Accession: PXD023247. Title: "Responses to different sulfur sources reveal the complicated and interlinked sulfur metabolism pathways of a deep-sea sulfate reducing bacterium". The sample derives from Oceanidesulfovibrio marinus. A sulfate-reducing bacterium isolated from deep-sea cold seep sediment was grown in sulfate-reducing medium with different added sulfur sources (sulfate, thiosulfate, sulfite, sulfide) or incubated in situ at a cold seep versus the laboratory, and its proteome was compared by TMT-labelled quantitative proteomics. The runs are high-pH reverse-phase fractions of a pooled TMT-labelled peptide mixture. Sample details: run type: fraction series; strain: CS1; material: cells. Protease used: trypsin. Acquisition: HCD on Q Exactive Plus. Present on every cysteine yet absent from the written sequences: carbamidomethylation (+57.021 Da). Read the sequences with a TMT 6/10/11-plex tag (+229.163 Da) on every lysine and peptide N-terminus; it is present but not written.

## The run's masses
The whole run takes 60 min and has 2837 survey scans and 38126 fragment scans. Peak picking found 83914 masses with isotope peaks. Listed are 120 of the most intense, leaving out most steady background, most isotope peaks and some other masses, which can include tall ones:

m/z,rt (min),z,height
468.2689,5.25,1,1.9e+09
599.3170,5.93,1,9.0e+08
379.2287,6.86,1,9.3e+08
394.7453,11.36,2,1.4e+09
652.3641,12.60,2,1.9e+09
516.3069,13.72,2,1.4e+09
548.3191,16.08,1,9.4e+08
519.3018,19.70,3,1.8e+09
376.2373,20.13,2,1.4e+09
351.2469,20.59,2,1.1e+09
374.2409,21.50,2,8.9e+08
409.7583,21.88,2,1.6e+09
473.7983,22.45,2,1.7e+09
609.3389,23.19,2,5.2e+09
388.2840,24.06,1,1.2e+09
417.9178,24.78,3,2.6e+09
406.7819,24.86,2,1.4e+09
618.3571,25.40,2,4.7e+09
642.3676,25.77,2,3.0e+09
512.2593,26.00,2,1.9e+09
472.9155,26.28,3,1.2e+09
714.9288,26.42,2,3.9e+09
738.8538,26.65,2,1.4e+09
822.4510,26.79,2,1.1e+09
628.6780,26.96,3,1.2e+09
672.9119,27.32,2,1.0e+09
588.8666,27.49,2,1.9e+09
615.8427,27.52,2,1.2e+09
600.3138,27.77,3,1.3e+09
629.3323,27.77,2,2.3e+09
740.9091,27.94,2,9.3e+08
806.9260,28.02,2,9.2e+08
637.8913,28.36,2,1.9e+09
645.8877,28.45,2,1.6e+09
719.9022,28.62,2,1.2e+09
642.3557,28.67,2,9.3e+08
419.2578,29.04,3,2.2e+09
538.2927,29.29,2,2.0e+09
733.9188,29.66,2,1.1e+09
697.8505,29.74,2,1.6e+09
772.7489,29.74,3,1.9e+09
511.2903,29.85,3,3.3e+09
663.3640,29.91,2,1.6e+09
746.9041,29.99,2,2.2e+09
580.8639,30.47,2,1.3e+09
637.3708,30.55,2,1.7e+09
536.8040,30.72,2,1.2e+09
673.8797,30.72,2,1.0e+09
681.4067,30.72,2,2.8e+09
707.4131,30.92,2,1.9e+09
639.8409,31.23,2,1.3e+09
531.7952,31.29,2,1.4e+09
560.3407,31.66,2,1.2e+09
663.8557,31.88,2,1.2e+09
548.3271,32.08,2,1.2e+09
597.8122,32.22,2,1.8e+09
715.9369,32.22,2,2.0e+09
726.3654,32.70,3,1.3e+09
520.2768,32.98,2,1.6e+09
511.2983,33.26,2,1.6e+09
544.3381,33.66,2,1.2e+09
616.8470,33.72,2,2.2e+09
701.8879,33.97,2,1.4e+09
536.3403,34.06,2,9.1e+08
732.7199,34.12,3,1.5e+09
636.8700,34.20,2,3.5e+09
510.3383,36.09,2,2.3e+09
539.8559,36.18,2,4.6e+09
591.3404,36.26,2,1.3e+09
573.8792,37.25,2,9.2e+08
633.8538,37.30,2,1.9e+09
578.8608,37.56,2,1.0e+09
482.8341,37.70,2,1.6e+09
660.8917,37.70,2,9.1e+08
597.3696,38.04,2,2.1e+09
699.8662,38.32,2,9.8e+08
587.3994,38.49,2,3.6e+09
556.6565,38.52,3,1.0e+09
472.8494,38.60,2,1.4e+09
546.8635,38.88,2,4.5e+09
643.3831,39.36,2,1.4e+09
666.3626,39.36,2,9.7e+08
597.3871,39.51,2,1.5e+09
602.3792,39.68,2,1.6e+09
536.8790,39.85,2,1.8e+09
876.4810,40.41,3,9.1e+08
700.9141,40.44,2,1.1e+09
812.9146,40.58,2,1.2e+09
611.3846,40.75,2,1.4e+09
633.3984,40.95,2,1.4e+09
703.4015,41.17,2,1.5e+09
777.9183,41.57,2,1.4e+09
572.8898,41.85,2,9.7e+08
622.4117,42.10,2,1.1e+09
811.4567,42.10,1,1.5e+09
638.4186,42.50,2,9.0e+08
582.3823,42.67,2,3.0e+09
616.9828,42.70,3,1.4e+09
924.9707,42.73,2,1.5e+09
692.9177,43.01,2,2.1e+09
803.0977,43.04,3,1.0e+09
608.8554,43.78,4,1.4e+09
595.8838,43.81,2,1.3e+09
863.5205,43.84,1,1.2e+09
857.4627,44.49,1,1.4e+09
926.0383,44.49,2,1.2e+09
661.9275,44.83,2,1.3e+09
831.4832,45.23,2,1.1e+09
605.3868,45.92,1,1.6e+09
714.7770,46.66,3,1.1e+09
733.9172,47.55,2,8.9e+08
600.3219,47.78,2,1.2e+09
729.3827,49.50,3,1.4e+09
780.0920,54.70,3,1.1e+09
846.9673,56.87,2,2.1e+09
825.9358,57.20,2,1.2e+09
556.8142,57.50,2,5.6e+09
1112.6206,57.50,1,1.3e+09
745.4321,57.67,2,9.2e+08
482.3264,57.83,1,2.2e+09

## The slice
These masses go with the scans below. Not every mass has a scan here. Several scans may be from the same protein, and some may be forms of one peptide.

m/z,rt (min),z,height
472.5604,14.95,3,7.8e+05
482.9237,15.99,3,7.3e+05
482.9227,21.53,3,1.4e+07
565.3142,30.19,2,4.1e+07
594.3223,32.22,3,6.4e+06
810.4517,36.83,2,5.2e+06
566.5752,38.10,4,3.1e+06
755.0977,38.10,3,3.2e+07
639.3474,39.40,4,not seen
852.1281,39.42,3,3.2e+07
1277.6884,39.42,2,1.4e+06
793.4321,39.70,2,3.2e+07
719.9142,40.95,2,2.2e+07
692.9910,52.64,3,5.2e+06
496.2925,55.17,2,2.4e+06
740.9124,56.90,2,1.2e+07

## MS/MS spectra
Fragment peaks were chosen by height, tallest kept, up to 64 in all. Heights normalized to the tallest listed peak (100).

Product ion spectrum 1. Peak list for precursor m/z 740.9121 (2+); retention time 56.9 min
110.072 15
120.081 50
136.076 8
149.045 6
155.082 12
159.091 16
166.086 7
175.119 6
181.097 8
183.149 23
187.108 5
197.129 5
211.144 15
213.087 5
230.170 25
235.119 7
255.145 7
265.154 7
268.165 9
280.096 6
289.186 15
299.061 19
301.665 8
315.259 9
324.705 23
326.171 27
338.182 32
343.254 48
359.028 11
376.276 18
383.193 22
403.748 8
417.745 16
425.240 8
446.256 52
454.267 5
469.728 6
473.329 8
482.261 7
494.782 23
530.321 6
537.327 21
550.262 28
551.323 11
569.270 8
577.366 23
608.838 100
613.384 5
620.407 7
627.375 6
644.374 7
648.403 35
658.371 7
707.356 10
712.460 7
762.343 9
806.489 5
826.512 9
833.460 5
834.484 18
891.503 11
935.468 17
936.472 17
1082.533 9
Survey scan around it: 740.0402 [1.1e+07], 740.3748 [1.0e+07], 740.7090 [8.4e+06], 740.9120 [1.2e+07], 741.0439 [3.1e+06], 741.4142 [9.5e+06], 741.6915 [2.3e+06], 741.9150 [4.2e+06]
Fragment ions:
166.09  y1
265.15  y2
343.25  b1
577.37  b3
648.40  b4
834.48  b5
417.75  b5 2+
891.50  b6
446.26  b6 2+
494.78  b7 2+
551.32  b8 2+
608.84  b9 2+
658.37  b10 2+
315.26  a1
620.41  a4
806.49  a5
155.08  GP internal
183.15  PL-CO internal
211.14  PL internal
235.12  PH internal
268.17  GPL internal
326.17  PLD internal
383.19  GPLD internal
425.24  PLDV internal
110.07  immonium H
120.08  immonium F
159.09  immonium W
230.17  cleaved tag
Candidate peptides:
- IPHAWGPLDVF	99%
Protein: Glutamine--fructose-6-phosphate aminotransferase [isomerizing] (glmS, A0ABX6NHY8)

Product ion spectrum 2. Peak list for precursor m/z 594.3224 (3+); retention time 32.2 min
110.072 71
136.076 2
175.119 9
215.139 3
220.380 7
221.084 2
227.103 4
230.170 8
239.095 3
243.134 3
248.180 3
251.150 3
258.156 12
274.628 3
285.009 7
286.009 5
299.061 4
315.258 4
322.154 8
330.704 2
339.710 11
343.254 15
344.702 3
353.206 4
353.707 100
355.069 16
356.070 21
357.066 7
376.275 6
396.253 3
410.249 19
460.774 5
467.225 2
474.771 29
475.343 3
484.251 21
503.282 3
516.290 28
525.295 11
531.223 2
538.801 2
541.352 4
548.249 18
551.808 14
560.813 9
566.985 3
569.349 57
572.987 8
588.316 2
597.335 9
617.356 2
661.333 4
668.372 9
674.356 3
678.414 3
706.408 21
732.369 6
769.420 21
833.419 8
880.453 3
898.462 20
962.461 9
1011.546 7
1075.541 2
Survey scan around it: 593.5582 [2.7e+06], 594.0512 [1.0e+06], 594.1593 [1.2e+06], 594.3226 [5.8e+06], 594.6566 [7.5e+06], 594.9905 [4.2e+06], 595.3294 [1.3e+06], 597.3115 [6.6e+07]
Fragment ions:
175.12  y1
322.15  y2
548.25  y4
274.63  y4 2+
661.33  y5
732.37  y6
833.42  y7
962.46  y8
1075.54  y9
343.25  b1
569.35  b3
706.41  b4
353.71  b4 2+
410.25  b5 2+
474.77  b6 2+
525.30  b7 2+
560.81  b8 2+
617.36  b9 2+
258.16  y2-CH4SO
484.25  y4-CH4SO
531.22  y4-NH3
597.34  y5-CH4SO
668.37  y6-CH4SO
769.42  y7-CH4SO
898.46  y8-CH4SO
1011.55  y9-CH4SO
344.70  b4-H2O 2+
516.29  b7-H2O 2+
551.81  b8-H2O 2+
315.26  a1
541.35  a3
678.41  a4
572.99  p-CH4SO 3+
588.32  p-H2O 3+
215.14  LE-CO internal
227.10  PE internal
243.13  LE internal
251.15  HL internal
110.07  immonium H
230.17  cleaved tag
Candidate peptides:
- IPEHLETALPEM[Oxidation]R	99%
Protein: Glutamine--fructose-6-phosphate aminotransferase [isomerizing] (glmS, A0ABX6NHY8)

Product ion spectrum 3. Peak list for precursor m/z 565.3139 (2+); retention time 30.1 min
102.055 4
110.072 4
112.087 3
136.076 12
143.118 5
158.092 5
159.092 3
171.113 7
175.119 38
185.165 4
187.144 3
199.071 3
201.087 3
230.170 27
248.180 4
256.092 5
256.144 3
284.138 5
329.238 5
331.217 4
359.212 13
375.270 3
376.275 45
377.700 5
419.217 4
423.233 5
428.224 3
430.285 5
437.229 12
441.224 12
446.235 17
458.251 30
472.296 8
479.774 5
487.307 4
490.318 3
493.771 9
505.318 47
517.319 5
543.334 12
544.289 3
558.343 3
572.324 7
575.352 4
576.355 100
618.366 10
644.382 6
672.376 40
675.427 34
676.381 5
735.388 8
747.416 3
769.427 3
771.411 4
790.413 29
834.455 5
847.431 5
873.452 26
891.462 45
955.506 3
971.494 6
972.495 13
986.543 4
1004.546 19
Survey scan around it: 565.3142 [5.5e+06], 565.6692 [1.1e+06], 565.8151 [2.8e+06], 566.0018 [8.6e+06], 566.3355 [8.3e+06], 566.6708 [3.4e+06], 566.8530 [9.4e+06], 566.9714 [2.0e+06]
Fragment ions:
175.12  y1
458.25  y3
771.41  y6
359.21  b1
472.30  b2
543.33  b3
672.38  b4
769.43  b5
955.51  b6
158.09  y1-NH3
441.22  y3-NH3
377.70  y6-NH3 2+
331.22  a1
644.38  a4
102.06  immonium E
112.09  immonium R-NH3
159.09  immonium W
230.17  cleaved tag
Candidate peptides:
- ELAEPWR	99%
Protein: Elongation factor G (fusA, A0A6P1ZMF2)

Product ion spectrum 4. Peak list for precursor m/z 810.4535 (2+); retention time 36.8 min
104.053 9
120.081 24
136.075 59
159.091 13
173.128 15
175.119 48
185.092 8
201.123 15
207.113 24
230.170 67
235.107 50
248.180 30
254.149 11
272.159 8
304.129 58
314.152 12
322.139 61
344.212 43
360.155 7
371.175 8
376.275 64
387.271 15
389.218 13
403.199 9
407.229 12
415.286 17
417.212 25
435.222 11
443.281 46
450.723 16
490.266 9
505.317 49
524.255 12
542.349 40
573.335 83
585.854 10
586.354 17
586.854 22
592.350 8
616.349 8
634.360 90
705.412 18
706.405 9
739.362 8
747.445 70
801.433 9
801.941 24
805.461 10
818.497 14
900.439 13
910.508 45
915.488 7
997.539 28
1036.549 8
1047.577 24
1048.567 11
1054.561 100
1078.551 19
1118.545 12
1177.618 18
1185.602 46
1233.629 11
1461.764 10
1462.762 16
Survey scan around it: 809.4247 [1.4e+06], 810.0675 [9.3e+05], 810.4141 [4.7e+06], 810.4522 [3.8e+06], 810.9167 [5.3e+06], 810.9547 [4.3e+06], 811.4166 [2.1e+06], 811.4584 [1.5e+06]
Fragment ions:
175.12  y1
387.27  y3
573.34  y5
915.49  y8
1078.55  y9
1177.62  y10
344.21  b1
443.28  b2
542.35  b3
705.41  b4
818.50  b5
1233.63  b9
415.29  a2
801.94  p-NH3 2+
490.27  VYLN internal
136.08  immonium Y
230.17  cleaved tag
Candidate peptides:
- NVVYLNDGELVR	99%
Protein: Glutamine--fructose-6-phosphate aminotransferase [isomerizing] (glmS, A0ABX6NHY8)

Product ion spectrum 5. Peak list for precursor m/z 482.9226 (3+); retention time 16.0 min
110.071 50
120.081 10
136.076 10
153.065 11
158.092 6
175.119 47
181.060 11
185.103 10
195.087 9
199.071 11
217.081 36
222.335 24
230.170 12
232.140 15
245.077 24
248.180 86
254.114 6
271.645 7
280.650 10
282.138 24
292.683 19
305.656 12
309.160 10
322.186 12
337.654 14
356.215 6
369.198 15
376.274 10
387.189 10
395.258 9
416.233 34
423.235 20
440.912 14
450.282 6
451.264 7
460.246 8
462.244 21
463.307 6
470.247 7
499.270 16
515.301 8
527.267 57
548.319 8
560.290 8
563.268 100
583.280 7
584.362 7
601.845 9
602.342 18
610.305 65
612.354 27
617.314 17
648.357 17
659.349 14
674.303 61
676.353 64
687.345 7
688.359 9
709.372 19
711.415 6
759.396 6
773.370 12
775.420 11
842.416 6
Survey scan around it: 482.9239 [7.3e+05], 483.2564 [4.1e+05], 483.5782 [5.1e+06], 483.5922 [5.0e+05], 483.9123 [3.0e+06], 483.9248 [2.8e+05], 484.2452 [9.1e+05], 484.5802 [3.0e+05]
Fragment ions:
175.12  y1
322.19  y2
423.24  y3
560.29  y4
280.65  y4 2+
617.31  y5
309.16  y5 2+
158.09  y1-NH3
271.65  y4-H2O 2+
110.07  immonium H
120.08  immonium F
230.17  cleaved tag
Candidate peptides:
- DELTAAGHTFR	99%
Protein: Glutamine--fructose-6-phosphate aminotransferase [isomerizing] (glmS, A0ABX6NHY8)
Probably co-isolated: ADM[Oxidation]IVM[Oxidation]GTHGR, charge 3, m/z 483.58; its peaks: y2 232.14, y3 369.20, b2 416.23, y4 470.25, y5 527.27, b3 563.27, y6 674.30, b4 676.35, y7 773.37, b5 775.42

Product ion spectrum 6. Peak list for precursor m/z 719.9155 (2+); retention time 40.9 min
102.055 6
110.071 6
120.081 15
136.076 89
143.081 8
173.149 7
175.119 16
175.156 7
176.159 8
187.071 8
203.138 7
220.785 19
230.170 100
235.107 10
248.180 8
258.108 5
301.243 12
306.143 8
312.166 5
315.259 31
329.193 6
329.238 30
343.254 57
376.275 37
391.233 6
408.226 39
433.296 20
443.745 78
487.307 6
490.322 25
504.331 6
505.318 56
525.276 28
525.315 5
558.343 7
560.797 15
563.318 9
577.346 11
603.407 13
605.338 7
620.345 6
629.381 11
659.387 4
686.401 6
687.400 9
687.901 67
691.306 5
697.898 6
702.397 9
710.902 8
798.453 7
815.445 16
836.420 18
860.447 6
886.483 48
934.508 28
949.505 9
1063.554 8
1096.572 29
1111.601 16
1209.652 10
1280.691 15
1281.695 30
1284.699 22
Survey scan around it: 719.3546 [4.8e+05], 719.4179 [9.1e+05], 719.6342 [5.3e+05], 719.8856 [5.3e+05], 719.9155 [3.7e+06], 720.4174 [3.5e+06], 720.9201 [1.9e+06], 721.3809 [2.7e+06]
Fragment ions:
376.28  y1
505.32  y2
620.35  y3
836.42  y5
949.51  y6
1096.57  y7
343.25  b1
490.32  b2
603.41  b3
934.51  b6
1063.55  b7
487.31  y2-H2O
315.26  a1
710.90  p-H2O 2+
102.06  immonium E
120.08  immonium F
230.17  cleaved tag
Candidate peptides:
- IFLDTDEK	99%
Protein: phosphoribulokinase (E8L03_15670, A0ABX6NI04)

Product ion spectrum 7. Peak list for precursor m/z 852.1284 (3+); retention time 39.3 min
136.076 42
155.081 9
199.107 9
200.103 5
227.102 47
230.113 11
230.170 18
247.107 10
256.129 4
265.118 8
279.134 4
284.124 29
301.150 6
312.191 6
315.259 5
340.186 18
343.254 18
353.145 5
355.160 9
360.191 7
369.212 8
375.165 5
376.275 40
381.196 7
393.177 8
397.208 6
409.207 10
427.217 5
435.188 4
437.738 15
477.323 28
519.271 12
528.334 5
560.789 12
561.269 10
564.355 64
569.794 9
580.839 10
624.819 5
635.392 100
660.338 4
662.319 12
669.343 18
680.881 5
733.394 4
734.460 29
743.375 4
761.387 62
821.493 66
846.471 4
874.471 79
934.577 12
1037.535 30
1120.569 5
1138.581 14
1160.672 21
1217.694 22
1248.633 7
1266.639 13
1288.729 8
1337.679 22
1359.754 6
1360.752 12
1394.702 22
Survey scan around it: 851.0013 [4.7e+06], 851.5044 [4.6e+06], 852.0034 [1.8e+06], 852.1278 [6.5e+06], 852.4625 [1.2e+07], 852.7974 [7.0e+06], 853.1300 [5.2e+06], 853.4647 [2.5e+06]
Fragment ions:
376.28  y1
477.32  y2
564.36  y3
635.39  y4
734.46  y5
821.49  y6
934.58  y7
1160.67  y9
580.84  y9 2+
1217.69  y10
1288.73  y11
561.27  b3
662.32  b4
761.39  b5
874.47  b6
1037.54  b7
1138.58  b8
1266.64  b9
1337.68  b10
1394.70  b11
743.38  b5-H2O
1120.57  b8-H2O
1248.63  b9-H2O
733.39  a5
846.47  a6
155.08  GP internal
199.11  PE-CO internal
200.10  QA internal
227.10  PE internal
230.11  TQ internal
247.11  YT-H2O internal
265.12  YT internal
284.12  GPE internal
301.15  TQA internal
340.19  PEI internal
355.16  AGPE internal
375.17  YTQ-H2O internal
393.18  YTQ internal
397.21  GPEI internal
427.22  PEIS internal
136.08  immonium Y
230.17  cleaved tag
Candidate peptides:
- ESDTVIYTQAGPEISVASTK	99%
Protein: Glutamine--fructose-6-phosphate aminotransferase [isomerizing] (glmS, A0ABX6NHY8)

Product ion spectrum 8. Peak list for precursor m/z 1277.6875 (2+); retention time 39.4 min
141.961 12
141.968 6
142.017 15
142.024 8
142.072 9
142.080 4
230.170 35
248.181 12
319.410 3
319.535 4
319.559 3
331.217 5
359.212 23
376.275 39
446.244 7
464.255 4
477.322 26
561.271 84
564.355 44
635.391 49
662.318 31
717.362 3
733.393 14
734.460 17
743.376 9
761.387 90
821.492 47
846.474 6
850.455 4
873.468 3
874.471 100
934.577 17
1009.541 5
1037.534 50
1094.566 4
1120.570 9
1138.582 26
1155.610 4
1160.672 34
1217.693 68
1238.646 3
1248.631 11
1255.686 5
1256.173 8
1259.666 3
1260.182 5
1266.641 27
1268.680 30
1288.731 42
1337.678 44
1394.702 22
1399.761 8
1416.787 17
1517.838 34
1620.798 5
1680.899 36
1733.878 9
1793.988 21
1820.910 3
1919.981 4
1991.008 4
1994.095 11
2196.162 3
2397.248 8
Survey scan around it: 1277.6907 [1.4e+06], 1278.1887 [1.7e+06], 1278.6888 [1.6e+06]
Same neutral mass as scan 7, at another charge and at about the same time. Recurring here: scan 7's y3, y4, y5, y6, y7, y9, y10 and y11.
Fragment ions:
376.28  y1
477.32  y2
564.36  y3
635.39  y4
734.46  y5
821.49  y6
934.58  y7
1160.67  y9
1217.69  y10
1288.73  y11
1416.79  y12
1517.84  y13
1680.90  y14
1793.99  y15
1994.10  y17
2196.16  y19
359.21  b1
446.24  b2
561.27  b3
662.32  b4
761.39  b5
874.47  b6
1037.53  b7
1138.58  b8
1266.64  b9
1337.68  b10
1394.70  b11
1620.80  b13
1733.88  b14
1820.91  b15
1919.98  b16
1991.01  b17
1399.76  y12-NH3
743.38  b5-H2O
1120.57  b8-H2O
1248.63  b9-H2O
331.22  a1
733.39  a5
846.47  a6
1009.54  a7
1238.65  a9
1268.68  p-H2O 2+
230.17  cleaved tag
Candidate peptides:
- ESDTVIYTQAGPEISVASTK	99%
Protein: Glutamine--fructose-6-phosphate aminotransferase [isomerizing] (glmS, A0ABX6NHY8)

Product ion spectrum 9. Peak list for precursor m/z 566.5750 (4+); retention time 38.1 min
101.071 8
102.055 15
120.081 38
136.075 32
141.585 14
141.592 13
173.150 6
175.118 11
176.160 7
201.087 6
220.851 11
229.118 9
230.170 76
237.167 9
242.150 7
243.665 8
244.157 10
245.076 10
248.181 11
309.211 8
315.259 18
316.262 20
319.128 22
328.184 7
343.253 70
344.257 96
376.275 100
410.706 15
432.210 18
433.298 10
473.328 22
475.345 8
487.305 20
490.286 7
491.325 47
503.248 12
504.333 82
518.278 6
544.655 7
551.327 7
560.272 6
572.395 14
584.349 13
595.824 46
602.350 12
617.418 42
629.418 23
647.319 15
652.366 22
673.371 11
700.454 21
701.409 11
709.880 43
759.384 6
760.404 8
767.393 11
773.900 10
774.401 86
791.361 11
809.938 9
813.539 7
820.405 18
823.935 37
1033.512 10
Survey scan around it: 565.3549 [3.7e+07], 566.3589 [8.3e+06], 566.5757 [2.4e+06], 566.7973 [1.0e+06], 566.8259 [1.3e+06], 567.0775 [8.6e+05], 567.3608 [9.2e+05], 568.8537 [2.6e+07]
Fragment ions:
376.28  y1
504.33  y2
617.42  y3
309.21  y3 2+
518.28  b3
647.32  b4
595.82  b7 2+
652.37  b8 2+
709.88  b9 2+
774.40  b10 2+
823.94  b11 2+
487.31  y2-NH3
244.16  y2-NH3 2+
490.29  a3
673.37  EADK internal
101.07  immonium Q
102.06  immonium E
230.17  cleaved tag
Candidate peptides:
- NSSEADKLDEVLQK	99%
Protein: Elongation factor G (fusA, A0A6P1ZMF2)

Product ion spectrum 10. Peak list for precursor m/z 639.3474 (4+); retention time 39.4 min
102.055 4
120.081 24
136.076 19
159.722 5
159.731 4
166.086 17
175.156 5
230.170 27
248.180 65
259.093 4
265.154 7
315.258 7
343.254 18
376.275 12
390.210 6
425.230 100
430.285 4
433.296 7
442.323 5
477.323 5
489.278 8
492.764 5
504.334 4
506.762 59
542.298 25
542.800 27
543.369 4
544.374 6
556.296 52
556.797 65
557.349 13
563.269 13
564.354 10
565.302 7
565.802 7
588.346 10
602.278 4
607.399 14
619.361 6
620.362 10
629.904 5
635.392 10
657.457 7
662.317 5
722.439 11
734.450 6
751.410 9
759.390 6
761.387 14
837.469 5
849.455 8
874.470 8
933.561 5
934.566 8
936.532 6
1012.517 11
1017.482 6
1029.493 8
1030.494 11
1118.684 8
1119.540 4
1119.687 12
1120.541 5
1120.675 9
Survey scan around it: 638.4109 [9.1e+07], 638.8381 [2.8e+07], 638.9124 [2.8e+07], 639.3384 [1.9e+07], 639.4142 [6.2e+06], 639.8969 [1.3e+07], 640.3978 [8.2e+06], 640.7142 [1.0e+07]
Same neutral mass as scan 8, in a different charge state and at about the same time. Recurring here: that scan's b4, b5, b6, y1, y2, y3, y4 and y7.
Fragment ions:
376.28  y1
477.32  y2
564.35  y3
635.39  y4
934.57  y7
662.32  b4
761.39  b5
874.47  b6
102.06  immonium E
136.08  immonium Y
230.17  cleaved tag
Candidate peptides:
- ESDTVIYTQAGPEISVASTK	90%
Protein: Glutamine--fructose-6-phosphate aminotransferase [isomerizing] (glmS, A0ABX6NHY8)

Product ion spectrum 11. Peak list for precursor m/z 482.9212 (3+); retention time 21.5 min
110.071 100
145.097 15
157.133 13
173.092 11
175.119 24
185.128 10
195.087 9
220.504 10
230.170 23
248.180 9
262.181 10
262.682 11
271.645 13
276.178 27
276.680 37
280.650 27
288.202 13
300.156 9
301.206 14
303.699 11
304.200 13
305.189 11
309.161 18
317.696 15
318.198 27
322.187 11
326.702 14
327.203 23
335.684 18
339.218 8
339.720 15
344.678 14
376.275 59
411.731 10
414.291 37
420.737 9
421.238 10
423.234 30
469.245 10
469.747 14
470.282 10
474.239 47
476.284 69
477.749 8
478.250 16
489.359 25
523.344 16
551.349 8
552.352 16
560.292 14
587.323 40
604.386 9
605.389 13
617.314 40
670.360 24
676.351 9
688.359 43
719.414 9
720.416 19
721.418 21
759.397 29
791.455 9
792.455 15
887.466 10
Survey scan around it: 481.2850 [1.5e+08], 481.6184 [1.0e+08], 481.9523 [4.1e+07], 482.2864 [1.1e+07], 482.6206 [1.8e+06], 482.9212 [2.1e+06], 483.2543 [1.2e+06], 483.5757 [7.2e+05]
Same precursor as scan 5, but 5 min later. Recurring here: that scan's y1, y2, y3, y4, y4 2+, y5 and y5 2+.
Fragment ions:
175.12  y1
322.19  y2
423.23  y3
560.29  y4
280.65  y4 2+
617.31  y5
309.16  y5 2+
344.68  y6 2+
474.24  b2
587.32  b3
887.47  b7
271.65  y4-H2O 2+
300.16  y5-H2O 2+
670.36  b4-H2O
110.07  immonium H
230.17  cleaved tag
Candidate peptides:
- DELTAAGHTFR	99%
Protein: Glutamine--fructose-6-phosphate aminotransferase [isomerizing] (glmS, A0ABX6NHY8)

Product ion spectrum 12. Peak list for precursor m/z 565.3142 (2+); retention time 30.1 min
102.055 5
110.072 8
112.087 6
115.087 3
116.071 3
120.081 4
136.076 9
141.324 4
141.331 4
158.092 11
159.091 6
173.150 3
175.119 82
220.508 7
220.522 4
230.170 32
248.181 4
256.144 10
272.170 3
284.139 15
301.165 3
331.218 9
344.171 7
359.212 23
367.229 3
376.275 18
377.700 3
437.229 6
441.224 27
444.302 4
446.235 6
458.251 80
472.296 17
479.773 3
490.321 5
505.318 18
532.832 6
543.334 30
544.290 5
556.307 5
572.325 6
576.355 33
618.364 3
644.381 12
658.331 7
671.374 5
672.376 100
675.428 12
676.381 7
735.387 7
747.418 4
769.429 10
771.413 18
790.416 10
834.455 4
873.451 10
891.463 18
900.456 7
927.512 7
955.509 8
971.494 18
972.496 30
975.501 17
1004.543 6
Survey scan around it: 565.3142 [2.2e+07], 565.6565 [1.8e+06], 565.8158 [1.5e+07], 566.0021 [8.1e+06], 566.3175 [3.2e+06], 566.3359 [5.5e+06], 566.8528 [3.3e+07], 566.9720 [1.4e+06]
The same precursor as scan 3 and at about the same time. Recurring here: scan 3's b2, b3, b4, b5, b6, y1, y3 and y6.
Fragment ions:
175.12  y1
458.25  y3
658.33  y5
771.41  y6
359.21  b1
472.30  b2
543.33  b3
672.38  b4
769.43  b5
955.51  b6
158.09  y1-NH3
344.17  y2-NH3
441.22  y3-NH3
377.70  y6-NH3 2+
331.22  a1
444.30  a2
644.38  a4
927.51  a6
556.31  p-H2O 2+
256.14  PW-CO internal
284.14  PW internal
102.06  immonium E
112.09  immonium R-NH3
159.09  immonium W
230.17  cleaved tag
Candidate peptides:
- ELAEPWR	99%
Protein: Elongation factor G (fusA, A0A6P1ZMF2)

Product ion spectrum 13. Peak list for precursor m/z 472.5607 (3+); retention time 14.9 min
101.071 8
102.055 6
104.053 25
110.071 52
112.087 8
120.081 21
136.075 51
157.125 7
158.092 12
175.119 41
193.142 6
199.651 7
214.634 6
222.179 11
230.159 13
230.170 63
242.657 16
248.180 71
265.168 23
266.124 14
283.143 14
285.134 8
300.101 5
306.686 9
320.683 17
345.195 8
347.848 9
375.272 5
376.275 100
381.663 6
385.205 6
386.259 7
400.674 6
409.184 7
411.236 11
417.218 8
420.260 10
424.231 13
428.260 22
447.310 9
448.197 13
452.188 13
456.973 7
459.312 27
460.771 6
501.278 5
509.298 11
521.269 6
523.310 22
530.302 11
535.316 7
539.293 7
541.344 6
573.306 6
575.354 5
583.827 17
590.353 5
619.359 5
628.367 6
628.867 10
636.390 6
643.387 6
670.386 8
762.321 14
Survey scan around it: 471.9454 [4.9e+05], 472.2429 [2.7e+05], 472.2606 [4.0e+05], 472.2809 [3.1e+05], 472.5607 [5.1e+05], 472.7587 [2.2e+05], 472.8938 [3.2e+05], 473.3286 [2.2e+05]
Fragment ions: nothing assigned
Candidate peptides: unassigned

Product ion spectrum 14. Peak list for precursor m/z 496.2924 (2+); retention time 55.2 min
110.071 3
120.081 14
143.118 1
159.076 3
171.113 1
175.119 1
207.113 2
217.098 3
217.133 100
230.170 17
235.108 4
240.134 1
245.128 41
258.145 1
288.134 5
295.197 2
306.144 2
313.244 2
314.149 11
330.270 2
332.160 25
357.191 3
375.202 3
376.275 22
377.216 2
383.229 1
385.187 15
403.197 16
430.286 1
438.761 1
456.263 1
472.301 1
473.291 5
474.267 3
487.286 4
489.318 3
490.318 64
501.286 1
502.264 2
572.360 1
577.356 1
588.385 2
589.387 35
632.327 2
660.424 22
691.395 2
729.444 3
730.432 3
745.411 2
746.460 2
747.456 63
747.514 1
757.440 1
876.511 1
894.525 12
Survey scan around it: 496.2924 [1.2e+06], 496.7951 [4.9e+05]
Fragment ions: nothing assigned
Candidate peptides: unknown

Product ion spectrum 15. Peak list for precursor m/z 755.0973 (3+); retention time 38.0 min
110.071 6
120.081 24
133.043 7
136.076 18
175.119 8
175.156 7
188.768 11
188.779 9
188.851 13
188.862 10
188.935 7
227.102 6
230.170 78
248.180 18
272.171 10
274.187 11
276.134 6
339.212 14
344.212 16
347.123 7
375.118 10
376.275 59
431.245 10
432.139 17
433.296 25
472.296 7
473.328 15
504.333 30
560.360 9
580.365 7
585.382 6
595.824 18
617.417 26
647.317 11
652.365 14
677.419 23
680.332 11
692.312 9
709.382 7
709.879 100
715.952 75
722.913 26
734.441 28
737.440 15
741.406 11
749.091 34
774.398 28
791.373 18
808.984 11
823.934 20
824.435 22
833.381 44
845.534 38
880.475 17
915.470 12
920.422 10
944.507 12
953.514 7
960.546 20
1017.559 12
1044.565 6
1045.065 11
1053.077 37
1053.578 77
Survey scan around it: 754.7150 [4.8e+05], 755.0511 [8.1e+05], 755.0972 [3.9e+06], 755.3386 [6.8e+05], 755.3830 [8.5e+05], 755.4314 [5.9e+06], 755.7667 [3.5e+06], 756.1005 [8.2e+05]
The same neutral mass as scan 9, in a different charge state and at about the same time. Recurring here: scan 9's b7 2+, b8 2+, b9 2+, b10 2+, b11 2+, y1, y2 and y3.
Fragment ions:
376.28  y1
504.33  y2
617.42  y3
845.53  y5
960.55  y6
715.95  y8 2+
808.98  y10 2+
344.21  b1
431.25  b2
647.32  b4
833.38  b6
595.82  b7 2+
652.37  b8 2+
709.88  b9 2+
774.40  b10 2+
823.93  b11 2+
880.48  b12 2+
944.51  b13 2+
749.09  p-H2O 3+
230.17  cleaved tag
824.44  b11 2+ M+1
Candidate peptides:
- NSSEADKLDEVLQK	99%
Protein: Elongation factor G (fusA, A0A6P1ZMF2)

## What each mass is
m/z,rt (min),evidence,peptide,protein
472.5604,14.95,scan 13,unassigned,-
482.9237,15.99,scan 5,DELTAAGHTFR,glmS
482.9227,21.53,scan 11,DELTAAGHTFR,glmS
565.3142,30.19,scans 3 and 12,ELAEPWR,fusA
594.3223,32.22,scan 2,IPEHLETALPEM[Oxidation]R,glmS
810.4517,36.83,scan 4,NVVYLNDGELVR,glmS
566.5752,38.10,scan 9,NSSEADKLDEVLQK,fusA
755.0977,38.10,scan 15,NSSEADKLDEVLQK,fusA
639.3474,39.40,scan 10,ESDTVIYTQAGPEISVASTK,glmS
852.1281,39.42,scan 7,ESDTVIYTQAGPEISVASTK,glmS
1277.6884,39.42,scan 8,ESDTVIYTQAGPEISVASTK,glmS
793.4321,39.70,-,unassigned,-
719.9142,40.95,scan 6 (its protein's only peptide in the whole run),IFLDTDEK,phosphoribulokinase (A0ABX6NI04) (rests on one peptide)
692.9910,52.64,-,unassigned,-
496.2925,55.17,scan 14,unassigned,-
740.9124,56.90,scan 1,IPHAWGPLDVF,glmS

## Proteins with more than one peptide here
- Scans 1, 2, 4, 5, 7, 8, 10 and 11: 5 peptides of Glutamine--fructose-6-phosphate aminotransferase [isomerizing] (glmS, A0ABX6NHY8). These scans cover residues 112-122, 213-224, 392-411, 449-461 and 571-581 of its 615 residues.
- Scans 3, 9, 12 and 15: 2 peptides of Elongation factor G (fusA, A0A6P1ZMF2). These scans cover residues 209-215 and 418-431 of its 683 residues.